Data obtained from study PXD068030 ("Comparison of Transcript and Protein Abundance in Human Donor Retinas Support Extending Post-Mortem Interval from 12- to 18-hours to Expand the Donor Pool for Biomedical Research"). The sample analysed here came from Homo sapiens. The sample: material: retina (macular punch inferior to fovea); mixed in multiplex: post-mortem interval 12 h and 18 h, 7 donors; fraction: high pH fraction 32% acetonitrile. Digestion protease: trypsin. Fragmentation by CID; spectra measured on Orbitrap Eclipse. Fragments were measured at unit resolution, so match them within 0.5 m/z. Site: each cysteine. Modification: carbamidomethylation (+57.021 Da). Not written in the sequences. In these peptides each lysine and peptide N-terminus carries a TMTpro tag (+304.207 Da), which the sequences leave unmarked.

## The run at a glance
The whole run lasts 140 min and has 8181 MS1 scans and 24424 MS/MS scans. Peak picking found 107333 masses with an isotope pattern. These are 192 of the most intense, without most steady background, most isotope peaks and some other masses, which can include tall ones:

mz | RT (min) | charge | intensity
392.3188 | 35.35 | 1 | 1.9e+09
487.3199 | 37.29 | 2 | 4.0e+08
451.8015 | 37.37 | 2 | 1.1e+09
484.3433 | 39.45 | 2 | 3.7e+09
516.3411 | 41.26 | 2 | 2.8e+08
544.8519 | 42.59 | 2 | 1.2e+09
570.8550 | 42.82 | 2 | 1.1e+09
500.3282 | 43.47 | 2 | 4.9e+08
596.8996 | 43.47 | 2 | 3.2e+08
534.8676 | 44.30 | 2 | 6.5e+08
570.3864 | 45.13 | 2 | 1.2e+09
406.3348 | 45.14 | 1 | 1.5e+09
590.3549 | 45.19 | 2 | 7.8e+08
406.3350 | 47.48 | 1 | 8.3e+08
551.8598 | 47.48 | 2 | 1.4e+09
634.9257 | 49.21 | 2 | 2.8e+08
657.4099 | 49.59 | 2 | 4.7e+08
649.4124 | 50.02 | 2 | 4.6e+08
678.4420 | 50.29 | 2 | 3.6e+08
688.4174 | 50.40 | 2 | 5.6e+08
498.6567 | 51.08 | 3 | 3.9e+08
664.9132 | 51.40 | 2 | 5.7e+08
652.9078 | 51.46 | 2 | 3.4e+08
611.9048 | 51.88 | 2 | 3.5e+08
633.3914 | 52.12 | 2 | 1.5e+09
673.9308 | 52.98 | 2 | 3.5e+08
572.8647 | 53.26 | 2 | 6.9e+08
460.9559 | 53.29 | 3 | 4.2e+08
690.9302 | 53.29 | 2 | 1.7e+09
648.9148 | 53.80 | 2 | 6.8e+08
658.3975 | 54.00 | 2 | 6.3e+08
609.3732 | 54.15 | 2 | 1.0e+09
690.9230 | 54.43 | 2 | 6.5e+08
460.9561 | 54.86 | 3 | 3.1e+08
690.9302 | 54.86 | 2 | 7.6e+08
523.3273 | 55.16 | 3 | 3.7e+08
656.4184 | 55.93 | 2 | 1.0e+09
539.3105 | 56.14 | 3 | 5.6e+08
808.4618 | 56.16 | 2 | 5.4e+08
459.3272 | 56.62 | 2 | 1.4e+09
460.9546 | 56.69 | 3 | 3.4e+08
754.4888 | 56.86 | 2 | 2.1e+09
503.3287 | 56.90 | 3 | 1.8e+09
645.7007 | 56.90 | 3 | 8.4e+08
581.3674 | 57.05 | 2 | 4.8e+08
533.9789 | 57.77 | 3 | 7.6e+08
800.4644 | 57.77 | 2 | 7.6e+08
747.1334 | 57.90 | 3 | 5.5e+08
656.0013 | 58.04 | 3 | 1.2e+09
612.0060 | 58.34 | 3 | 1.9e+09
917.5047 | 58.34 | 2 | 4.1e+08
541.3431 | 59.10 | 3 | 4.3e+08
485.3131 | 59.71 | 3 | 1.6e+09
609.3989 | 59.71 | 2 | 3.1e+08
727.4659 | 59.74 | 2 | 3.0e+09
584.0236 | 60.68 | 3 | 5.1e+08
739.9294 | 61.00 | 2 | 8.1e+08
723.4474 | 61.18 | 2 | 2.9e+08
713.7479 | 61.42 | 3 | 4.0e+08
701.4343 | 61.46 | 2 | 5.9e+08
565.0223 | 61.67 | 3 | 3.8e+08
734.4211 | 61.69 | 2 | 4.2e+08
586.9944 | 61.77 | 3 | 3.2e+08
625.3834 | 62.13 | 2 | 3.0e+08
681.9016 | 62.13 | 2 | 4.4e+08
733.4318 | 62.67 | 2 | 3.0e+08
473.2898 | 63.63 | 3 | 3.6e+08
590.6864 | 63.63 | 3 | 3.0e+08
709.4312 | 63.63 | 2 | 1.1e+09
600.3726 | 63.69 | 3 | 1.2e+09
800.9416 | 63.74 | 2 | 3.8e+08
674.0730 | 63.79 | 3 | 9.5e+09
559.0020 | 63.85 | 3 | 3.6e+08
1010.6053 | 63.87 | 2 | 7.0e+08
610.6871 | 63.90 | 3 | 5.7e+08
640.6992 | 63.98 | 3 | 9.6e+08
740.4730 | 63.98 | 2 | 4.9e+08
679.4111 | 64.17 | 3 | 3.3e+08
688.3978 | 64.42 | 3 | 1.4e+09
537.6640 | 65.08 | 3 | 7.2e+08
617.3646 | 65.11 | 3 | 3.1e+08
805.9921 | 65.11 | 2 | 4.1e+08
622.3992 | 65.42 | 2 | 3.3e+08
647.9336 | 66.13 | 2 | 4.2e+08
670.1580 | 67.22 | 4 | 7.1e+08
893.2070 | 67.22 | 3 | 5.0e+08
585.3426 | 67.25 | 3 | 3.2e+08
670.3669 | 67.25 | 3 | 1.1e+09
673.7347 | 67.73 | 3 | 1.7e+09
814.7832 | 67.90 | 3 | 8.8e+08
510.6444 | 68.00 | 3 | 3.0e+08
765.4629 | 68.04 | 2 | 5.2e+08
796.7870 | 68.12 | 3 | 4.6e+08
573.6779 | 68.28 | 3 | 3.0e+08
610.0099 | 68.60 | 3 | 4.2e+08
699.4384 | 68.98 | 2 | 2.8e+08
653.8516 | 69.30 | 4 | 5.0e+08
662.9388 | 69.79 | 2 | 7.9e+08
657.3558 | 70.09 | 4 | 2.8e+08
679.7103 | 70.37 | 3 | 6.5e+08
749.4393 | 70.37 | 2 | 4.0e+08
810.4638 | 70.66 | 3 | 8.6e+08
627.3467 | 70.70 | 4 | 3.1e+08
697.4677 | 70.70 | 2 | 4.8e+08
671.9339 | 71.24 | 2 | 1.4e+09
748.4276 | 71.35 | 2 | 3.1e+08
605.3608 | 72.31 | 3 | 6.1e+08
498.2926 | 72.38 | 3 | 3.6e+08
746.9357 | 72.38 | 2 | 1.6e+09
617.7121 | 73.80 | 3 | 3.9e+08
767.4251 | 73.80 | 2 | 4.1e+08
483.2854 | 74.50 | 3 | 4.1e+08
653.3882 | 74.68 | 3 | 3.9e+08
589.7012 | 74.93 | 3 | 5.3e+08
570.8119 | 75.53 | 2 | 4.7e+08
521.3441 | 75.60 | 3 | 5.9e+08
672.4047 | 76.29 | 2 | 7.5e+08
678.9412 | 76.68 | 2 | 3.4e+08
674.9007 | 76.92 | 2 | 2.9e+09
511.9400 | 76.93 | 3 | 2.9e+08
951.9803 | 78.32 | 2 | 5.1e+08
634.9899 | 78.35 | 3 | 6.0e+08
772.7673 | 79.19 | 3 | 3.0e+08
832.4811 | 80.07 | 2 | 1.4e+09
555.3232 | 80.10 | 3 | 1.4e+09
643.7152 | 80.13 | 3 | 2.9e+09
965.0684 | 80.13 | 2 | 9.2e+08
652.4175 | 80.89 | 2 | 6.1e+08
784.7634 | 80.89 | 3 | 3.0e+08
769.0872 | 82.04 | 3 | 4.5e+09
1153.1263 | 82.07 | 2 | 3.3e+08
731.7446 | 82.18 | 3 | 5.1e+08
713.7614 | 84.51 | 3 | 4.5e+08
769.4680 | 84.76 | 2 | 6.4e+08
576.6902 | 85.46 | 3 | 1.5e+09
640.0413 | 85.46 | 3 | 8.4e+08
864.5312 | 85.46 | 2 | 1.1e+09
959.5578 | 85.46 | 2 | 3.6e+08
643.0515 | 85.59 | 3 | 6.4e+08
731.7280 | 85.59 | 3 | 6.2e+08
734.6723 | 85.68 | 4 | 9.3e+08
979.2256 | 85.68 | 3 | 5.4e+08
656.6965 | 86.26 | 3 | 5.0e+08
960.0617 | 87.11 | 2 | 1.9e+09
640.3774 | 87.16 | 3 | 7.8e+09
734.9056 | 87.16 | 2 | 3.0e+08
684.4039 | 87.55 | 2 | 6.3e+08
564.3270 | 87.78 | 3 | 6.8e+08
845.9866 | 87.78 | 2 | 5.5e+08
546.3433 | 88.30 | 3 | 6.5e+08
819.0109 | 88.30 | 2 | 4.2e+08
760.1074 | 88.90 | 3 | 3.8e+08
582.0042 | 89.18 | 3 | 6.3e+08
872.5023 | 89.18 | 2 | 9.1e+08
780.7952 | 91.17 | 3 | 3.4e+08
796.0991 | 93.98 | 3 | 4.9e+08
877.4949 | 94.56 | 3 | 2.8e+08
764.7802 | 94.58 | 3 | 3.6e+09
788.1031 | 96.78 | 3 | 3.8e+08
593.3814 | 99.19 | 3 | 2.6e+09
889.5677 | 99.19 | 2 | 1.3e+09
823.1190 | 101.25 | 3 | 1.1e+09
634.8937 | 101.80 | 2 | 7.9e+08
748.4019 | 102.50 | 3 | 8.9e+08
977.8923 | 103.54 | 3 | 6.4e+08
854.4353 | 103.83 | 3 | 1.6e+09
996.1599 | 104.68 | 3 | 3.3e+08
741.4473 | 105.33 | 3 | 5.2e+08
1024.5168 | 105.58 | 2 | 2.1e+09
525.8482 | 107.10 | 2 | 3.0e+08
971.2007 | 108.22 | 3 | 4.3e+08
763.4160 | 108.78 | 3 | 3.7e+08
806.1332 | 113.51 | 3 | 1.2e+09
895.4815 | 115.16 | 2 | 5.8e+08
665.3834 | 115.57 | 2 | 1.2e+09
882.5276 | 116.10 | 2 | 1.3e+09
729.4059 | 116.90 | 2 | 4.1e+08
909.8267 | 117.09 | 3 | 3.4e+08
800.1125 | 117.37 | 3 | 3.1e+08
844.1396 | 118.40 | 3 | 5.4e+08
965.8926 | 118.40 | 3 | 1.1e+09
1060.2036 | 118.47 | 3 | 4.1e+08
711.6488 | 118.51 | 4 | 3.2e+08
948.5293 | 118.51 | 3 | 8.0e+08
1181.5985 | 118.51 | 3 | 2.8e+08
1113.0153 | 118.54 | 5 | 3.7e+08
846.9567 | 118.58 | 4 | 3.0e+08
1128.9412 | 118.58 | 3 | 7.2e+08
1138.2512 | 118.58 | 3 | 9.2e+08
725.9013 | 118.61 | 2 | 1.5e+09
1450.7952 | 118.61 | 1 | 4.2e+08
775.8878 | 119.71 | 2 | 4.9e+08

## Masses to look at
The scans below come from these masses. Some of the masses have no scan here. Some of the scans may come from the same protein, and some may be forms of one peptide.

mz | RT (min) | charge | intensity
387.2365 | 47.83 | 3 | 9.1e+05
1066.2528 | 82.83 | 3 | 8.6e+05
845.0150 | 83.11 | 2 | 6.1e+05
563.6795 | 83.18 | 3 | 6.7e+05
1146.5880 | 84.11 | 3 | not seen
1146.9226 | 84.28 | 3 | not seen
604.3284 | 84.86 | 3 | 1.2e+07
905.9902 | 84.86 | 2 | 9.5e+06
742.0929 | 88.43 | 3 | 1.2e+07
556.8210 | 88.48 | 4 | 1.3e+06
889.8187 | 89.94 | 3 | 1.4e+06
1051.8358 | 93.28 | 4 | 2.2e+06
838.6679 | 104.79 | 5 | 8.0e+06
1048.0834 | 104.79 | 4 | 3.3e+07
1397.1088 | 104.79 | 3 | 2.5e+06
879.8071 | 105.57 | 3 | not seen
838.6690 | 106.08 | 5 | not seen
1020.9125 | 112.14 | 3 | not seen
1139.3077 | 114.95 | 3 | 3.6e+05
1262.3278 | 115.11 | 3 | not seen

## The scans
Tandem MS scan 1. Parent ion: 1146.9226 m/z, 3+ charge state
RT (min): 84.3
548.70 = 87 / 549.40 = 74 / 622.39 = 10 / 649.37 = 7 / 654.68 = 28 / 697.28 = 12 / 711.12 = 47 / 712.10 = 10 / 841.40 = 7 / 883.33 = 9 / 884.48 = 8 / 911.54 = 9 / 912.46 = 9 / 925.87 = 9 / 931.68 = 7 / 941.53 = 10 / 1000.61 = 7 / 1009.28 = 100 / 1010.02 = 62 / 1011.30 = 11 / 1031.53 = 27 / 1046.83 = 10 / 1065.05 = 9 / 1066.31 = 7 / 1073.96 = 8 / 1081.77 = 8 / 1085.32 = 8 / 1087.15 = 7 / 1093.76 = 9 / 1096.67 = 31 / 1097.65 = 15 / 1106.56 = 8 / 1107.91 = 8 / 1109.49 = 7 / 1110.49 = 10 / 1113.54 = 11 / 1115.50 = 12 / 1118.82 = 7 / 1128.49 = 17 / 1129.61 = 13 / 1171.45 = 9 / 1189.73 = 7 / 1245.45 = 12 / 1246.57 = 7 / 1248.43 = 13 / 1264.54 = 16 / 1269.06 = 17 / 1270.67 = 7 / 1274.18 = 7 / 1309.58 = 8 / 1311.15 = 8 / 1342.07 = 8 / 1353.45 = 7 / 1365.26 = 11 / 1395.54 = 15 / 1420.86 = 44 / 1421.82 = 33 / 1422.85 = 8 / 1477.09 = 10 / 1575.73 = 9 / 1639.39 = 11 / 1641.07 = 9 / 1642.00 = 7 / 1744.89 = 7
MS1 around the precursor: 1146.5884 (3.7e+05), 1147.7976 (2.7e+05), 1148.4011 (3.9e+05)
Peaks accounted for: 1009.28 y18++, 548.70 b4++, 711.12 b7++, 1420.86 b7, 1421.82 b7 13C, 1096.67 b4, 654.68 b6++, 1097.65 b4 13C, 1011.30 b13++, 1113.54 y20-H2O++, 1171.45 y21++, 911.54 y8, 649.37 y6
ID: FKPDPNIPPTFSAFNEDYVGSGWSR as its M+2 isotope (0.45); else FKPDPNIPPTFSAFN(+0.98)EDYVGSGWSR as its M+1 isotope (0.35); else anything else (0.20)
The 1 Da shift has two readings: isotope or deamidation.
From: Nuclease EXOG, mitochondrial (EXOG, Q9Y2C4), if the peptide is right

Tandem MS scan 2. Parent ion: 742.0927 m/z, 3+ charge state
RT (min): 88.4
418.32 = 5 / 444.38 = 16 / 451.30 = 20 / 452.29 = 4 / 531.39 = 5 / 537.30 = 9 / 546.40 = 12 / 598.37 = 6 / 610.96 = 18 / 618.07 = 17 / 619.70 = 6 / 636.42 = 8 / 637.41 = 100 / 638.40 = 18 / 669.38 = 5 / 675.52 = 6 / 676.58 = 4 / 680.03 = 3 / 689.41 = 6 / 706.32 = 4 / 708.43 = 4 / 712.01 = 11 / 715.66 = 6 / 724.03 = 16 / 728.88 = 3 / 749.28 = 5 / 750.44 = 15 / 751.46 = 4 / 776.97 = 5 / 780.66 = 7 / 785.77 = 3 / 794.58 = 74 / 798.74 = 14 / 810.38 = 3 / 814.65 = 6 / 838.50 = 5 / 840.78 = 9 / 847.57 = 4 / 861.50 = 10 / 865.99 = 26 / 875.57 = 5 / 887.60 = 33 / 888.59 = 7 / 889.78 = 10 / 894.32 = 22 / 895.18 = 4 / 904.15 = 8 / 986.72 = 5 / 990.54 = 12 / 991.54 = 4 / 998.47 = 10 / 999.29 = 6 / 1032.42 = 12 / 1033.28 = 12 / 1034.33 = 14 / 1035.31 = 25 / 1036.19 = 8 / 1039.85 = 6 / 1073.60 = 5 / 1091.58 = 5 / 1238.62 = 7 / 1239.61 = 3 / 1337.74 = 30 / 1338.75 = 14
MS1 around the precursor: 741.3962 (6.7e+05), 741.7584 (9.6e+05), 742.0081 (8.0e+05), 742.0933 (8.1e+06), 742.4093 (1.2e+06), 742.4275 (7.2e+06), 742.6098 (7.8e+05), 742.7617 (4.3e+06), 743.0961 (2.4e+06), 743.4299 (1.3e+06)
Peaks accounted for: 637.41 y2, 794.58 b12++, 887.60 y4 or b13++, 1337.74 b10, 451.30 y1, 638.40 y2 13C, 610.96 b9-H2O++, 618.07 y7++, 444.38 y4++, 750.44 y3, 1338.75 b10 13C, 990.54 b7, 546.40 b8++, 537.30 b8-H2O++, 904.15 y13++, 1238.62 b9, 689.41 b4, 675.52 y8++, 1091.58 b8, 1073.60 b8-H2O, 531.39 b2, 669.38 b10++, 418.32 b1, 986.72 y5, 875.57 b6, 991.54 b7 13C, 452.29 y1 13C, 751.46 y3 13C, 728.88 b11-H2O++, 1239.61 b9 13C
ID: LLSAGEDTFVHIWK (0.99)
From: WD repeat-containing protein 54 (WDR54, Q9H977)

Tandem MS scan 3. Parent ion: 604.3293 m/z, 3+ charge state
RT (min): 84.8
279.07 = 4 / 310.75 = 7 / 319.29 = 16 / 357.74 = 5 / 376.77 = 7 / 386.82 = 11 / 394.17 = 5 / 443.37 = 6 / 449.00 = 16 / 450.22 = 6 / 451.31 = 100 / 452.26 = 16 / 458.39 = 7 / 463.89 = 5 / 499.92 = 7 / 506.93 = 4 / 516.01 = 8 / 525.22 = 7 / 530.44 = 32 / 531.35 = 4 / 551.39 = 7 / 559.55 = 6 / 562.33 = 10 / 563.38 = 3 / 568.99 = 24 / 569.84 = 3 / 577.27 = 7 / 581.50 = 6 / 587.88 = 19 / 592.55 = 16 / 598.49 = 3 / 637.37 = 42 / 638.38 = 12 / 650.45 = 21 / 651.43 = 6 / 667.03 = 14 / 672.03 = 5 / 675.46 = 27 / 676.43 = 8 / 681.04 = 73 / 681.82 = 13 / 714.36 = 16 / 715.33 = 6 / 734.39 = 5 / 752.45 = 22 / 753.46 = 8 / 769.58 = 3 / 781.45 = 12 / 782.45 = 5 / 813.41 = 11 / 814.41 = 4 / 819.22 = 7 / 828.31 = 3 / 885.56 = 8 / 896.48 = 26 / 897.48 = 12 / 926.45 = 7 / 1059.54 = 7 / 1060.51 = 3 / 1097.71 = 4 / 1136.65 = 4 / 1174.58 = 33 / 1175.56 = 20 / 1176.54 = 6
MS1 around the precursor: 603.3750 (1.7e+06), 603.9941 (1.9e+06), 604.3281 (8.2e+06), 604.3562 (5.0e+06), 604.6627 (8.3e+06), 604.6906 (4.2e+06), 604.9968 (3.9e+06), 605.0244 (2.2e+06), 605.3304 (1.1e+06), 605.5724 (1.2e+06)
Peaks accounted for: 451.31 y1, 681.04 b8++, 637.37 y2, 1174.58 b7, 530.44 b6++, 896.48 b5, 752.45 y3, 650.45 b3, 1175.56 b7 13C, 587.88 b7++, 449.00 b5++, 319.29 y2++, 897.48 b5 13C, 781.45 b4, 638.38 y2 13C, 753.46 y3 13C, 516.01 y5++, 551.39 b2, 1059.54 b6, 376.77 y3++, 458.39 y4++, 651.43 b3 13C, 581.50 y6++, 734.39 y3-H2O, 782.45 b4 13C, 1060.51 b6 13C
ID: FVVMDYDWK (0.99)
From: 1-phosphatidylinositol 4,5-bisphosphate phosphodiesterase delta-4 (PLCD4, Q9BRC7)

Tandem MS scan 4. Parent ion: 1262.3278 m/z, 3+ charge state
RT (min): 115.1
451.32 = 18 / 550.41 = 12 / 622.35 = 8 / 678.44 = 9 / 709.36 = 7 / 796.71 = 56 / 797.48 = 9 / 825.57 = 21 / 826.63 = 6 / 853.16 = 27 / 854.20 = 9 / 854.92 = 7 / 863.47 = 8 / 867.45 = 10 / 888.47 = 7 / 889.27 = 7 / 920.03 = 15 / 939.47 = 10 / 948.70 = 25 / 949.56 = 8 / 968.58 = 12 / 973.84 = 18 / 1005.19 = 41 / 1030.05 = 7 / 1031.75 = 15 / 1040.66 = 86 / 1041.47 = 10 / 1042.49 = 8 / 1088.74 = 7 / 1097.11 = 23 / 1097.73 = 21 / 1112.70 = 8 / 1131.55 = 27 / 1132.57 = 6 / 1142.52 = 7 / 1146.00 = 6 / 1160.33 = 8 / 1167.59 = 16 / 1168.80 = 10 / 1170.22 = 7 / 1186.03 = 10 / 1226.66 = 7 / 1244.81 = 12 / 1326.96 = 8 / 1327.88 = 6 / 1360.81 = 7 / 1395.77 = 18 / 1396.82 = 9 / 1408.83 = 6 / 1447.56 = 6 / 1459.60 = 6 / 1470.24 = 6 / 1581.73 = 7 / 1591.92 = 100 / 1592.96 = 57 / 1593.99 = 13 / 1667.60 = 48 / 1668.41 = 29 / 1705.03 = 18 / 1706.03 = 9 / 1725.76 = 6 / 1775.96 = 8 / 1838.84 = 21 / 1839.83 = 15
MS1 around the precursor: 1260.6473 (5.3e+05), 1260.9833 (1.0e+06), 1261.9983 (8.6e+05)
Peaks accounted for: 1591.92 y11, 1040.66 b18++, 1592.96 y11 13C, 796.71 y11++, 1667.60 b29++, 1005.19 b17++, 853.16 y12++, 1131.55 b8, 948.70 b16++, 1097.11 b19++, 1838.84 b15, 825.57 y4, 973.84 y15++, 451.32 y1, 1705.03 y12, 1395.77 y9, 1167.59 y7, 920.03 b15++, 1031.75 b18-H2O++, 1839.83 b15 13C, 550.41 y2, 968.58 b7, 939.47 b16-H2O++, 1186.03 b21-H2O++, 867.45 b6, 678.44 y3, 1706.03 y12 13C, 1396.82 y9 13C, 622.35 b3, 863.47 b14++, 1160.33 y18-H2O++, 1775.96 y13, 1581.73 y27++, 888.47 y13++, 1030.05 y16++, 1226.66 y19++, 709.36 b4, 1459.60 y24++, 1447.56 b12, 1132.57 b8 13C, 1408.83 y23++, 826.63 y4 13C, 1725.76 b14
ID: SMVSSATYGGSDDYIGLALPVDINDIFQVK as its M+1 isotope (0.99)
From: Rapamycin-insensitive companion of mTOR (RICTOR, Q6R327)

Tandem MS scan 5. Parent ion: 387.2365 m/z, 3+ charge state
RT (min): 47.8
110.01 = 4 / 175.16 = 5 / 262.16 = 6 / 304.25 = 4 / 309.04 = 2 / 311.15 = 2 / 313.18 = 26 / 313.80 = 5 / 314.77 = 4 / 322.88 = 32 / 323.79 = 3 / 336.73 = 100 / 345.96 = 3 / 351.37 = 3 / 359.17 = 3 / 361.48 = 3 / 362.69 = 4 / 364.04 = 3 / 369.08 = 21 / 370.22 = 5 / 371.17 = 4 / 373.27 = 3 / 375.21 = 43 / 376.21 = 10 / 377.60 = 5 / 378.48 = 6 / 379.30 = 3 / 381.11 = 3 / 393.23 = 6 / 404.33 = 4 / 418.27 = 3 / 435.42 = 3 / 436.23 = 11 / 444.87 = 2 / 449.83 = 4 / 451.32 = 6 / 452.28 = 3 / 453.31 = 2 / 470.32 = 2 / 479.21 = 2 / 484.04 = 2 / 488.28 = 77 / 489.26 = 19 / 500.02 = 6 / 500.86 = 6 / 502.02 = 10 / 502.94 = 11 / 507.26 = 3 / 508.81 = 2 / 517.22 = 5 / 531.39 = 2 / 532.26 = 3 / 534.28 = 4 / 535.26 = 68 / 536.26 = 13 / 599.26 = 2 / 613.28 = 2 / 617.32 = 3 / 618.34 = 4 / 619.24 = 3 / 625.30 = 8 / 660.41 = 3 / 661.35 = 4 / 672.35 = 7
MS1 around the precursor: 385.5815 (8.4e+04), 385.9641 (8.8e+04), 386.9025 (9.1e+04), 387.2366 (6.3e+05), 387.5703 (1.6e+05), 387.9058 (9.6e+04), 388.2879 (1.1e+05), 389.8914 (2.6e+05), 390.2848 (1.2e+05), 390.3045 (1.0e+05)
Peaks accounted for: 336.73 b3++, 488.28 y4, 535.26 b2, 375.21 y3, 313.18 y5++, 489.26 y4 13C, 536.26 b2 13C, 436.23 b1, 376.21 y3 13C, 625.30 y5, 672.35 b3, 262.16 y2, 175.16 y1, 110.01 imm(H), 362.69 y6++, 507.26 a2
ID: MVHLLSR (0.99)
From: Negative elongation factor C/D (NELFCD, Q8IXH7)

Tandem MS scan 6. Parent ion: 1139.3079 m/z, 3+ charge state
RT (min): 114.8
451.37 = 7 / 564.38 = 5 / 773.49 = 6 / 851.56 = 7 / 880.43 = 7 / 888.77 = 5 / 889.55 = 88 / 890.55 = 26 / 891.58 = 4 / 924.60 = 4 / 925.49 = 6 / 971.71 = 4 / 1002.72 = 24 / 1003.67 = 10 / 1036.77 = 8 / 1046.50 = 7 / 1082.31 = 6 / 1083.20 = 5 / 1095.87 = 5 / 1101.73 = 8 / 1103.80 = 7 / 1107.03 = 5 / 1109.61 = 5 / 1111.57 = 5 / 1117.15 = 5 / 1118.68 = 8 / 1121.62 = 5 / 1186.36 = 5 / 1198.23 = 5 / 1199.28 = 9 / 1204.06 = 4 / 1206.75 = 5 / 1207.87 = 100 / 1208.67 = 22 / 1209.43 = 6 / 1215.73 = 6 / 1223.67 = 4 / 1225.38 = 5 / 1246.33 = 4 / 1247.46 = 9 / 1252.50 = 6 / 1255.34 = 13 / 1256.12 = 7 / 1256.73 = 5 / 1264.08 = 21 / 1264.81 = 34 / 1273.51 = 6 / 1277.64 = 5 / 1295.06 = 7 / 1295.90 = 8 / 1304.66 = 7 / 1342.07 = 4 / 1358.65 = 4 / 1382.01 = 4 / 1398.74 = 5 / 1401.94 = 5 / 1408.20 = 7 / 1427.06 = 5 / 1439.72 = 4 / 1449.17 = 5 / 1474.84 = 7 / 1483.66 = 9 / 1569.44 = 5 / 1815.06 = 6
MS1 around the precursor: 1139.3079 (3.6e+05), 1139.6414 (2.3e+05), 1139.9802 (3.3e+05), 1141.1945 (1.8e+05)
Peaks accounted for: 1207.87 b20++, 889.55 y5, 890.55 y5 13C, 1002.72 y6, 1264.08 b21++, 1255.34 b21-H2O++, 1003.67 y6 13C, 1483.66 b25++, 1118.68 b9, 1101.73 y7, 1036.77 b17++, 851.56 b14++, 1474.84 b12, 1304.66 b10, 451.37 y1, 1215.73 y8, 773.49 b5, 1815.06 b15, 1206.75 y18++, 564.38 y2, 971.71 y14++
ID: ALGNIGSSNWGLNLLQEENVIPDILK (0.90)
From: Rapamycin-insensitive companion of mTOR (RICTOR, Q6R327)

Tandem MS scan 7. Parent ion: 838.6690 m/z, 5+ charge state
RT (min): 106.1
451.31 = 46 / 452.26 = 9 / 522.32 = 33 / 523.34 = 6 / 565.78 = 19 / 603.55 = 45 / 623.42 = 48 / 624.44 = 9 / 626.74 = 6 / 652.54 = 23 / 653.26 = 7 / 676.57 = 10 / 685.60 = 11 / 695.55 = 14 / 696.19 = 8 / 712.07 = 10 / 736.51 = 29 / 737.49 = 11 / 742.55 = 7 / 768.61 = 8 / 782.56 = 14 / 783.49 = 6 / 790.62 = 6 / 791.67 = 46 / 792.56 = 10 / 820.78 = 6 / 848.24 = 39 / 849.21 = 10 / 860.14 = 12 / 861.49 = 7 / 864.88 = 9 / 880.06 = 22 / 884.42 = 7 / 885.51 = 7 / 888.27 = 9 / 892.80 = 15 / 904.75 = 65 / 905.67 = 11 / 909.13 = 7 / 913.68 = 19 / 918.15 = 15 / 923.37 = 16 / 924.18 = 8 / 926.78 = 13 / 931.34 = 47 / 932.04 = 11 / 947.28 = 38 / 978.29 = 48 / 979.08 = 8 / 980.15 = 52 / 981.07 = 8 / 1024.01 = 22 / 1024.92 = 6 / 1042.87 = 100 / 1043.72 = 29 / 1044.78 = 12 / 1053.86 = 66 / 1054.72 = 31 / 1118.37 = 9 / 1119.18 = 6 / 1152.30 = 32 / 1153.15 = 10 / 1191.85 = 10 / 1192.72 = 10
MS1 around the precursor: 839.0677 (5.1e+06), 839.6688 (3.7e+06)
Peaks accounted for: 1042.87 b17++, 1053.86 y18++, 904.75 b15++, 623.42 y3, 978.29 b16++, 451.31 y1, 791.67 b13++, 848.24 b14++, 522.32 y2, 736.51 y4, 737.49 y4 13C, 1191.85 y20++, 676.57 y10++, 712.07 y11++, 452.26 y1 13C, 1118.37 y19++, 624.44 y3 13C, 768.61 y12++, 861.49 b6, 523.34 y2 13C
ID: GITSVVPSHQATVLLFEPSN(+0.98)GTLLAVMDGNVITAK (0.65); else anything else (0.35)
From: Ketimine reductase mu-crystallin (CRYM, Q14894), if the peptide is right

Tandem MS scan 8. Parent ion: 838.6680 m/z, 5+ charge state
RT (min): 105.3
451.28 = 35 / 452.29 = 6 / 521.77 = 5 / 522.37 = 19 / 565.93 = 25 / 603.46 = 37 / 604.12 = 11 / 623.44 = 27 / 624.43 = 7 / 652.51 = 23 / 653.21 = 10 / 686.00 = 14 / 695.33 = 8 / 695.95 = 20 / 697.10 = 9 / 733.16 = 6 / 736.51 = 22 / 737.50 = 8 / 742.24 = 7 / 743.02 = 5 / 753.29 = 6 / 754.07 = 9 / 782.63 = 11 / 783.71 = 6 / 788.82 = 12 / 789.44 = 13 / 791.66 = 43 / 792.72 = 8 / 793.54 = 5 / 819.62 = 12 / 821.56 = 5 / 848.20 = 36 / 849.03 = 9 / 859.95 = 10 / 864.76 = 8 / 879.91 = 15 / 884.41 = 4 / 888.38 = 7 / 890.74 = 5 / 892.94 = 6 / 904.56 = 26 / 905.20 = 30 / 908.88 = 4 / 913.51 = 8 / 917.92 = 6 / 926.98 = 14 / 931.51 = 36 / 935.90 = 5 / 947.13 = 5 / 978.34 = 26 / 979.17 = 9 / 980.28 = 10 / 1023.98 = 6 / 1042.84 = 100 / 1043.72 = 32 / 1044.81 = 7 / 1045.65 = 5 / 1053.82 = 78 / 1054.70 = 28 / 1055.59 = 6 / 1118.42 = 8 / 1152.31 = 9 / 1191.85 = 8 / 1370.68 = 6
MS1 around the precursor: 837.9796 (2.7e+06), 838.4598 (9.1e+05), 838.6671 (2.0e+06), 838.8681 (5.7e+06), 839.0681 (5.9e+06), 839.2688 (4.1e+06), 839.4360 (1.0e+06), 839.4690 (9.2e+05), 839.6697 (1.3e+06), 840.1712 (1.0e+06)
Peaks accounted for: 1042.84 b17++, 1053.82 y18++, 791.66 b13++, 848.20 b14++, 451.28 y1, 623.44 y3, 978.34 b16++, 736.51 y4, 522.37 y2, 1118.42 y19++, 1191.85 y20++, 737.50 y4 13C, 624.43 y3 13C, 452.29 y1 13C
ID: GITSVVPSHQATVLLFEPSN(+0.98)GTLLAVMDGNVITAK (0.80); else anything else (0.20)
From: Ketimine reductase mu-crystallin (CRYM, Q14894), if the peptide is right

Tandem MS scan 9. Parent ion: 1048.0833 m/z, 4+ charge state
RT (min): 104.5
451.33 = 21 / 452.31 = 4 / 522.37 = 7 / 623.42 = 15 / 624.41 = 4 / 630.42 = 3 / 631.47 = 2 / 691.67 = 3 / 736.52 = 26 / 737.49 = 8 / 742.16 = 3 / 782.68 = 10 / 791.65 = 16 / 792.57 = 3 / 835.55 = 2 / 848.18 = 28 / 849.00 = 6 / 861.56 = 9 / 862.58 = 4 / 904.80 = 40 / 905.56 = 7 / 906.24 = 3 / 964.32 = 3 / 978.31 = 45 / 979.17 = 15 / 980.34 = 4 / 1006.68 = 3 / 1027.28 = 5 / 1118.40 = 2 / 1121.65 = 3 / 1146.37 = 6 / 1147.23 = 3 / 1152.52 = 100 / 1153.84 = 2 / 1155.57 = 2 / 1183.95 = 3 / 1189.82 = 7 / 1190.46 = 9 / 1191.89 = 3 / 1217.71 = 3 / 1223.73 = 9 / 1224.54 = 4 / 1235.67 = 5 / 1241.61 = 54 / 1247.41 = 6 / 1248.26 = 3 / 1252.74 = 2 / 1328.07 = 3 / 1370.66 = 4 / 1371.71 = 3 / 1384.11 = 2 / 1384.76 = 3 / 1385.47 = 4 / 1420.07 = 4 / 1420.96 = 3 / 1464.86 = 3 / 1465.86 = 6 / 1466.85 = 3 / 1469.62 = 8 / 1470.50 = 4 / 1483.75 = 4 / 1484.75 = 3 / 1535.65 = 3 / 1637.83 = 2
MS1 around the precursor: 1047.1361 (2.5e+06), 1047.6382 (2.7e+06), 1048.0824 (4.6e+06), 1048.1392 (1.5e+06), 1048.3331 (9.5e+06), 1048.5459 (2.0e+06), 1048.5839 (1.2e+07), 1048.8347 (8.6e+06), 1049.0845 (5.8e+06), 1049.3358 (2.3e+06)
Peaks accounted for: 978.31 b16++, 904.80 b15++, 848.18 b14++, 736.52 y4, 451.33 y1, 791.65 b13++, 623.42 y3, 782.68 b13-H2O++, 861.56 b6, 737.49 y4 13C, 522.37 y2, 1465.86 b12-NH3, 1235.67 y9-NH3, 452.31 y1 13C, 624.41 y3 13C, 862.58 b6 13C, 1006.68 y7, 1464.86 b12-H2O, 1466.85 b12-NH3 13C, 1121.65 y8, 1252.74 y9, 835.55 y5
ID: GITSVVPSHQATVLLFEPSN(+0.98)GTLLAVMDGNVITAK (0.90)
From: Ketimine reductase mu-crystallin (CRYM, Q14894)

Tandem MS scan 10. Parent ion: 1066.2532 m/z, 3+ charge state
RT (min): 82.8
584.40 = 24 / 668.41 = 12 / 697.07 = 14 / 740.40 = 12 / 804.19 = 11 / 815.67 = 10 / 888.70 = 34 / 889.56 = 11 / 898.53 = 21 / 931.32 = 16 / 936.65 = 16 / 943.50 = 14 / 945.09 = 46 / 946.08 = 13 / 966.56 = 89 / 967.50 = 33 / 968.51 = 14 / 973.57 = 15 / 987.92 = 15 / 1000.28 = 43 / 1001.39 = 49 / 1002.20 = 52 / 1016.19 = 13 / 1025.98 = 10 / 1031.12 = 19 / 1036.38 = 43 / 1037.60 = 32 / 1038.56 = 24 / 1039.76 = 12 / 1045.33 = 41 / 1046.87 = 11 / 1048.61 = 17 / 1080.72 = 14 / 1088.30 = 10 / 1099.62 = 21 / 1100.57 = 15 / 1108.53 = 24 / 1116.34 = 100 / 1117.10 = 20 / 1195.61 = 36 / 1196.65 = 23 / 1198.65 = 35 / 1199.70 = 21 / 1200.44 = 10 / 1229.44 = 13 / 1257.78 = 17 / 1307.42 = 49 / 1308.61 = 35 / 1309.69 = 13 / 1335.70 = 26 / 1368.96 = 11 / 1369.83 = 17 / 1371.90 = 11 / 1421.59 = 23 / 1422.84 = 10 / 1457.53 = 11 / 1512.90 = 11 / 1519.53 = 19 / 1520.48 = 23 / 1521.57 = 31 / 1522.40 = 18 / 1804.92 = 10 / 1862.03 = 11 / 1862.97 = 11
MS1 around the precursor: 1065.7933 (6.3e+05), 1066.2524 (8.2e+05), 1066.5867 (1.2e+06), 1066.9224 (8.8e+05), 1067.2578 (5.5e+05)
Peaks accounted for: 1116.34 b19++, 966.56 y9, 1307.42 b23++, 1001.39 b16++, 945.09 b15++, 1000.28 y20++, 1045.33 b17++, 1195.61 y12, 1198.65 b8, 888.70 b14++, 967.50 y9 13C, 1335.70 b9, 584.40 y5, 1108.53 y11, 1421.59 y14, 1196.65 y12 13C, 1099.62 b7, 1199.70 b8 13C, 1257.78 b22++, 931.32 y19++, 1100.57 b7 13C, 943.50 b5, 697.07 b10++, 1080.72 b18++, 1229.44 b21++, 740.40 y7, 668.41 b9++, 1862.97 y19 13C, 1862.03 y19, 1804.92 y18
ID: NLTYFGVVHGPSAQLLSAAPEGVPLAQR (0.99)
From: WD repeat-containing protein 54 (WDR54, Q9H977)

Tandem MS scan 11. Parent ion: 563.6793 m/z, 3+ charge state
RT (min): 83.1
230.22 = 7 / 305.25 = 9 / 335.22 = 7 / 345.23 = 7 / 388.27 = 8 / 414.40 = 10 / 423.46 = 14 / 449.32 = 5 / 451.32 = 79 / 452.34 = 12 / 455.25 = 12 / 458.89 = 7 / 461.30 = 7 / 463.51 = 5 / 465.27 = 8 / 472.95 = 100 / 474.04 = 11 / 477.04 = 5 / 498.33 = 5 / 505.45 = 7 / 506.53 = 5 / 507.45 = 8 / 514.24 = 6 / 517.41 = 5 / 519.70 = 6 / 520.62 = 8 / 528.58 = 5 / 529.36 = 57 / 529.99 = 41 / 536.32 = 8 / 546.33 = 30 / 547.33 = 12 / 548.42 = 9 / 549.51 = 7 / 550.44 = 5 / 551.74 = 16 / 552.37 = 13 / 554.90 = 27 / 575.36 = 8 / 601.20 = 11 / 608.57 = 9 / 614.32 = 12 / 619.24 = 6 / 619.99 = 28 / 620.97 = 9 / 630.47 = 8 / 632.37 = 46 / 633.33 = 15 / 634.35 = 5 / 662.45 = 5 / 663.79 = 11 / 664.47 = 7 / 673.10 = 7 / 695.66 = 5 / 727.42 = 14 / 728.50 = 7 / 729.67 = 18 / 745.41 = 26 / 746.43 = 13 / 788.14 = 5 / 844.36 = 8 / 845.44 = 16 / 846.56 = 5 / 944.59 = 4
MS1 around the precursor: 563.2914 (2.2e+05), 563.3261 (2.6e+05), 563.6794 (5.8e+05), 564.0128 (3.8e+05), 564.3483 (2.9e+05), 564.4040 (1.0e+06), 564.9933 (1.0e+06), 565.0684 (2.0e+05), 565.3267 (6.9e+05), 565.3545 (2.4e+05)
Peaks accounted for: 472.95 b6++, 529.36 b7++, 632.37 y6, 745.41 y7, 729.67 b11++, 845.44 b5, 633.33 y6 13C, 746.43 y7 13C, 608.57 b9++, 844.36 y8, 575.36 y5, 630.47 b3, 673.10 b10++, 345.23 y3, 846.56 b5 13C, 517.41 b2, 944.59 b6
ID: VILTNVLGTELGR (0.99)
From: Sentrin-specific protease 7 (SENP7, Q9BQF6)

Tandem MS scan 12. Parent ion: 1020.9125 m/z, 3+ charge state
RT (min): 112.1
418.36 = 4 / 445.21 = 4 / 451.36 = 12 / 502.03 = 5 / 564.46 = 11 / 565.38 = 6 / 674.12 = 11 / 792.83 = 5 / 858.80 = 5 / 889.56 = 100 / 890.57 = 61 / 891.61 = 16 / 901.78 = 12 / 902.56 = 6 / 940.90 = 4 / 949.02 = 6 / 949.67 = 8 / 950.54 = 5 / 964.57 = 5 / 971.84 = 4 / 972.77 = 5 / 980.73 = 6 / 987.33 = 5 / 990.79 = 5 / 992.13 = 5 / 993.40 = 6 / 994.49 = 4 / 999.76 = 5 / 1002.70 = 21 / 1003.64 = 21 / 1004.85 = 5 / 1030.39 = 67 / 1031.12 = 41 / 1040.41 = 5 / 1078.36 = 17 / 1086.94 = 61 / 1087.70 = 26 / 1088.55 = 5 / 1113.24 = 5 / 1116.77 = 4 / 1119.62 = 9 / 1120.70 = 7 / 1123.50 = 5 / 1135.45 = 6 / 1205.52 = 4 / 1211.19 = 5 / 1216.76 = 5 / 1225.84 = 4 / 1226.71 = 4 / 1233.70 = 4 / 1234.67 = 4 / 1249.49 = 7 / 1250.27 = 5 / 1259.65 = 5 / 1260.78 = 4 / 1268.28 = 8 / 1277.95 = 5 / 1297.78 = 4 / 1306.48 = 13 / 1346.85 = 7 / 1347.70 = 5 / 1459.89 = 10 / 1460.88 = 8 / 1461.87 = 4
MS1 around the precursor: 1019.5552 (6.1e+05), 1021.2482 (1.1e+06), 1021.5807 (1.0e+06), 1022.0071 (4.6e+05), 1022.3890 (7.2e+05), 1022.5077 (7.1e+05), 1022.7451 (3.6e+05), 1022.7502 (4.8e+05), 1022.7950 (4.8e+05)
Relative to scan 6, this peptide measures about 355.19 Da lighter. The peaks in common include scan 6's y1, y2, y5 and y6. Moved by the same mass, divided by the ion's charge: that scan's b5 to 418.36 (b1 here), b10 to 949.67 (b6 here), b12 to 1119.62 (b8 here), b14++ to 674.12 (b10++ here), b15 to 1459.89 (b11 here).
Peaks accounted for: 889.56 y5, 1030.39 b16++, 1086.94 b17++, 890.57 y5 13C, 1002.70 y6, 451.36 y1, 564.46 y2, 674.12 b10++, 1459.89 b11, 1119.62 b8, 1460.88 b11 13C, 949.67 b6, 1120.70 b8 13C, 1346.85 b10, 980.73 b15++, 1216.76 b9-NH3, 950.54 b6 13C, 1347.70 b10 13C, 418.36 b1, 1233.70 b9
ID: IGSSNWGLNLLQEENVIPDILK (0.99)
From: Rapamycin-insensitive companion of mTOR (RICTOR, Q6R327)

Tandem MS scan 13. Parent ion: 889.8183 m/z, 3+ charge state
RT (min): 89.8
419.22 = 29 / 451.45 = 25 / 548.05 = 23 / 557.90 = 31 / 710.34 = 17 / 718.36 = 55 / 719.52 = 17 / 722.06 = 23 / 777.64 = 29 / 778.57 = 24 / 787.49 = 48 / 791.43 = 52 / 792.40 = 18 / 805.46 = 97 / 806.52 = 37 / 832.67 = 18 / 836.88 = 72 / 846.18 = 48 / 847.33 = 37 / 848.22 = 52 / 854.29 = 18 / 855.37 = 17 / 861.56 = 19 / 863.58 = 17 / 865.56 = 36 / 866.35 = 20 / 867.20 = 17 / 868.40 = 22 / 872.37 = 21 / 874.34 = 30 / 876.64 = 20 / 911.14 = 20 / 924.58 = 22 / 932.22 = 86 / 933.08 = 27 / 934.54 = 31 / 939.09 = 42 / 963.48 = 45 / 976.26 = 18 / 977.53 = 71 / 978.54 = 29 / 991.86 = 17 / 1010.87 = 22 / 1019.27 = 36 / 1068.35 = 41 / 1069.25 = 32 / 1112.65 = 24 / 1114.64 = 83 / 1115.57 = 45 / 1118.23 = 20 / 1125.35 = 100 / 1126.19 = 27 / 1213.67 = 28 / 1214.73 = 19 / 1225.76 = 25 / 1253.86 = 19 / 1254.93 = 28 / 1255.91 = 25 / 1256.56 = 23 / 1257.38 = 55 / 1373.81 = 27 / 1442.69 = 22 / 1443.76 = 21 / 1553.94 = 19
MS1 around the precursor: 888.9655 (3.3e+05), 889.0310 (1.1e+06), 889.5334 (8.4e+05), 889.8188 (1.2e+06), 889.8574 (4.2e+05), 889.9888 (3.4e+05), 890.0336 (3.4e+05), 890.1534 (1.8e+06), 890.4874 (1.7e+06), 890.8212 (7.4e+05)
Peaks accounted for: 1125.35 b18++, 805.46 b6, 932.22 y15++, 1114.64 y8, 977.53 y7, 718.36 b5, 791.43 y6, 846.18 b14++, 1115.57 y8 13C, 939.09 b15++, 1068.35 b17++, 806.52 b6 13C, 1019.27 b16++, 557.90 y8++, 419.22 y3, 777.64 b13++, 978.54 y7 13C, 1213.67 y9, 1225.76 b10, 1112.65 b9, 722.06 y11++, 1442.69 y11, 1443.76 y11 13C, 1214.73 y9 13C, 1553.94 b13, 792.40 y6 13C, 719.52 b5 13C
ID: EGAGVSPPLITQVHWCVLPFR (0.99)
From: WD repeat-containing protein 54 (WDR54, Q9H977)

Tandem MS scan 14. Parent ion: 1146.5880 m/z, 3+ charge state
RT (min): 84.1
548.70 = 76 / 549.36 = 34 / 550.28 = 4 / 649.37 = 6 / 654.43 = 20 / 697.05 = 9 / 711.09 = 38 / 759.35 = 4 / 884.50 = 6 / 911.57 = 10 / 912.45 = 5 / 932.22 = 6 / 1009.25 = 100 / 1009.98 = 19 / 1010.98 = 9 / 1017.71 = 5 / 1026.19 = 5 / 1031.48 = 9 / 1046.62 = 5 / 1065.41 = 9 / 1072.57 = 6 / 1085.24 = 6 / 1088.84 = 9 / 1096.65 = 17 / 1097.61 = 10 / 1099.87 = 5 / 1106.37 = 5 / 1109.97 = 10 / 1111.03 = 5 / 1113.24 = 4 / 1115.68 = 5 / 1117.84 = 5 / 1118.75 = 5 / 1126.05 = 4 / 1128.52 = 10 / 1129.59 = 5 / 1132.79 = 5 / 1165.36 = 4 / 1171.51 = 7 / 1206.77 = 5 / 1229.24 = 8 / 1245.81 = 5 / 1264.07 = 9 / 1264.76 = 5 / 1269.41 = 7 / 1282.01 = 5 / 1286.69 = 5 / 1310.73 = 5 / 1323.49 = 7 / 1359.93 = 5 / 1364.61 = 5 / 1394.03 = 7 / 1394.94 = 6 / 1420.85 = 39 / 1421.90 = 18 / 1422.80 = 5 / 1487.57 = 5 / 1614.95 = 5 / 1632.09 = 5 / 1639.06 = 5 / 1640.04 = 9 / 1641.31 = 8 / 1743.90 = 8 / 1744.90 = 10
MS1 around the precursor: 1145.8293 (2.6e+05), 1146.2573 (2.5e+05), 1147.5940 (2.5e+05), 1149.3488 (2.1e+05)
Peaks accounted for: 1009.25 y18++, 548.70 b4++, 1420.85 b7, 711.09 b7++, 654.43 b6++, 1421.90 b7 13C, 1096.65 b4, 1097.61 b4 13C, 911.57 y8, 1264.07 b17++, 1065.41 y19++, 1269.41 y11, 932.22 b11++, 884.50 b2, 649.37 y6, 912.45 y8 13C, 1487.57 y13, 1614.95 b9, 1632.09 b24++
ID: FKPDPNIPPTFSAFNEDYVGSGWSR as its M+1 isotope (0.98)
From: Nuclease EXOG, mitochondrial (EXOG, Q9Y2C4)

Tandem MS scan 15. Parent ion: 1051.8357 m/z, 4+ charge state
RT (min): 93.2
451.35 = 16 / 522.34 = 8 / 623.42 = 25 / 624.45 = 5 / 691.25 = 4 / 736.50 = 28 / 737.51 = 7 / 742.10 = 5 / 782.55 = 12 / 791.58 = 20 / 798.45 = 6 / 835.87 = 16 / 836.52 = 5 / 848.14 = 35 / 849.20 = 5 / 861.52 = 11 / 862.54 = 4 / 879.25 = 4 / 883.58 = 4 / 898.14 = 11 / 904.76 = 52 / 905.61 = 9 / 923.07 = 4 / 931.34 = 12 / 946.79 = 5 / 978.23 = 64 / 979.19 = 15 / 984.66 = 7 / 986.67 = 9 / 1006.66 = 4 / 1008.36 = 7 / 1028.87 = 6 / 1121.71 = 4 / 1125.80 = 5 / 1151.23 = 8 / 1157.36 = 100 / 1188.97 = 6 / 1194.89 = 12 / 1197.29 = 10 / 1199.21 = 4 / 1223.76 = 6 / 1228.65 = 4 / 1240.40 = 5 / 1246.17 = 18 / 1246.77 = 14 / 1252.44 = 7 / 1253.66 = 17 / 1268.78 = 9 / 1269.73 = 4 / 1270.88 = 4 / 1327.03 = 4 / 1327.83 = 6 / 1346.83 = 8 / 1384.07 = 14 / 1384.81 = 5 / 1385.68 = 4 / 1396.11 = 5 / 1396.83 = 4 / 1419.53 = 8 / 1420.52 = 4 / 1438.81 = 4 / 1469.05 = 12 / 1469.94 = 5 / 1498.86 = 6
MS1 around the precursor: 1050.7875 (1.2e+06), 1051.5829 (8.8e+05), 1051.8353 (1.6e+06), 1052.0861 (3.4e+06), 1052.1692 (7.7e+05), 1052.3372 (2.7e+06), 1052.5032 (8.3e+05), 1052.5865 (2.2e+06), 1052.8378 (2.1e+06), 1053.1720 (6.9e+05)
Relative to scan 9, the neutral mass is about 15.01 Da heavier. Recurring here: that scan's b15++, b16++, y1, y2, y3, y4, y7 and y8.
Peaks accounted for: 978.23 b16++, 904.76 b15++, 848.14 b14++, 736.50 y4, 623.42 y3, 791.58 b13++, 451.35 y1, 1384.07 b24++, 1246.77 y21-H2O++, 1469.05 b26++, 861.52 b6, 1268.78 y9, 522.34 y2, 1419.53 b25++, 737.51 y4 13C, 742.10 b12++, 624.45 y3 13C, 862.54 b6 13C, 1199.21 y20++, 883.58 y14++, 1438.81 y11, 1270.88 b22++, 1006.66 y7, 1269.73 y9 13C, 1121.71 y8
ID: GITSVVPSHQATVLLFEPSNGTLLAVM(+15.99)DGNVITAK (0.99)
From: Ketimine reductase mu-crystallin (CRYM, Q14894)

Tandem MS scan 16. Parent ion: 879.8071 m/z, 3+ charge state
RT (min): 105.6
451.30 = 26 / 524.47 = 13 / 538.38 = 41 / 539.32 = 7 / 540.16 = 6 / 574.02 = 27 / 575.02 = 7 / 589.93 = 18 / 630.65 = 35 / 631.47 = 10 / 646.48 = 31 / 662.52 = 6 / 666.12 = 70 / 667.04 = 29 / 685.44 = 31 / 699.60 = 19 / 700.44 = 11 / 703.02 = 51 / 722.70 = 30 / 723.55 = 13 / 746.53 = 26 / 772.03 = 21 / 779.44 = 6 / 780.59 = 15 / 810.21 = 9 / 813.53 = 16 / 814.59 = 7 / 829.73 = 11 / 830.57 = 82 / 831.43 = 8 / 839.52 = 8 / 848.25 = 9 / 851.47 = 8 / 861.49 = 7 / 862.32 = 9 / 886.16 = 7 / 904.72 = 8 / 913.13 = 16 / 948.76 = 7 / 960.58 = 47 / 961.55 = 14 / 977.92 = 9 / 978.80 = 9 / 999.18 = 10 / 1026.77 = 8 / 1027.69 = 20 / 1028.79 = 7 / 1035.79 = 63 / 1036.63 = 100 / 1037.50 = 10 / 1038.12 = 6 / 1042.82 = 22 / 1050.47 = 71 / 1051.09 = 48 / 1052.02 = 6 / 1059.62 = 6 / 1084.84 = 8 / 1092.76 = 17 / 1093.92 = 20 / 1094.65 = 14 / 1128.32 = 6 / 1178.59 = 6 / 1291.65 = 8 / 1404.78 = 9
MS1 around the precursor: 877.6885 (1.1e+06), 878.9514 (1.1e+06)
Peaks accounted for: 830.57 b13-H2O++, 1050.47 b16++, 703.02 b10++, 960.58 y5, 538.38 y2, 685.44 y3, 646.48 b9++, 574.02 y7++, 746.53 b11++, 451.30 y1, 589.93 b8++, 813.53 y4, 913.13 b14++, 961.55 y5 13C, 1404.78 b10, 1291.65 b9, 839.52 b13++, 814.59 y4 13C, 539.32 y2 13C, 779.44 b4, 1059.62 y6, 1178.59 b8
ID: DEVMGDNLLLSSVFQFSK (0.99)
From: Centrosomal protein of 170 kDa (CEP170, Q5SW79) (or a close relative)

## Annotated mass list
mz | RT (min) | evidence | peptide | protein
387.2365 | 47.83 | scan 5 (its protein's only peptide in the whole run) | MVHLLSR | NELFCD (rests on one peptide)
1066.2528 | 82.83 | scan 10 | NLTYFGVVHGPSAQLLSAAPEGVPLAQR | WDR54
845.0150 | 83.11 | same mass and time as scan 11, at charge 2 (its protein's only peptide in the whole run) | VILTNVLGTELGR | SENP7 (rests on one peptide)
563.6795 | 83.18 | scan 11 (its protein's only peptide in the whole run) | VILTNVLGTELGR | SENP7 (rests on one peptide)
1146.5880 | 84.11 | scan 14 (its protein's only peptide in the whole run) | FKPDPNIPPTFSAFNEDYVGSGWSR as its M+1 isotope | EXOG (rests on one peptide)
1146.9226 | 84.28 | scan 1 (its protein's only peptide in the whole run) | FKPDPNIPPTFSAFNEDYVGSGWSR as its M+2 isotope (only a guess) | EXOG, if the peptide is right (rests on one peptide)
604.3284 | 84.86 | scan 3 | FVVMDYDWK | PLCD4
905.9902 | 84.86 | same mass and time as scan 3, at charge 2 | FVVMDYDWK | PLCD4
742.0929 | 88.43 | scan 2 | LLSAGEDTFVHIWK | WDR54
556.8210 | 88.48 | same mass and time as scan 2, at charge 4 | LLSAGEDTFVHIWK | WDR54
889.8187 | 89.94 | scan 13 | EGAGVSPPLITQVHWCVLPFR | WDR54
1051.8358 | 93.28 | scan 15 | GITSVVPSHQATVLLFEPSNGTLLAVM(+15.99)DGNVITAK | CRYM
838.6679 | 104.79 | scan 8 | GITSVVPSHQATVLLFEPSN(+0.98)GTLLAVMDGNVITAK (uncertain) | CRYM, if the peptide is right
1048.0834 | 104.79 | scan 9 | GITSVVPSHQATVLLFEPSN(+0.98)GTLLAVMDGNVITAK | CRYM
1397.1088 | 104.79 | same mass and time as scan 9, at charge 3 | GITSVVPSHQATVLLFEPSN(+0.98)GTLLAVMDGNVITAK | CRYM
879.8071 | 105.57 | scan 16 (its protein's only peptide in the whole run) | DEVMGDNLLLSSVFQFSK | CEP170 (or a close relative) (rests on one peptide)
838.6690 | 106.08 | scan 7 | GITSVVPSHQATVLLFEPSN(+0.98)GTLLAVMDGNVITAK (uncertain) | CRYM, if the peptide is right
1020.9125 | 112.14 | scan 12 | IGSSNWGLNLLQEENVIPDILK | RICTOR
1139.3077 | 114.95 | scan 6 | ALGNIGSSNWGLNLLQEENVIPDILK | RICTOR
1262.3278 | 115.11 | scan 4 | SMVSSATYGGSDDYIGLALPVDINDIFQVK as its M+1 isotope | RICTOR

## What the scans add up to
- Scans 2, 10 and 13: 3 peptides of WD repeat-containing protein 54 (WDR54, Q9H977). These scans cover residues 30-57, 63-83 and 267-280 of its 334 residues.
- Scans 4, 6 and 12: 3 peptides of Rapamycin-insensitive companion of mTOR (RICTOR, Q6R327). These scans cover residues 929-954 and 1411-1440 of its 1708 residues.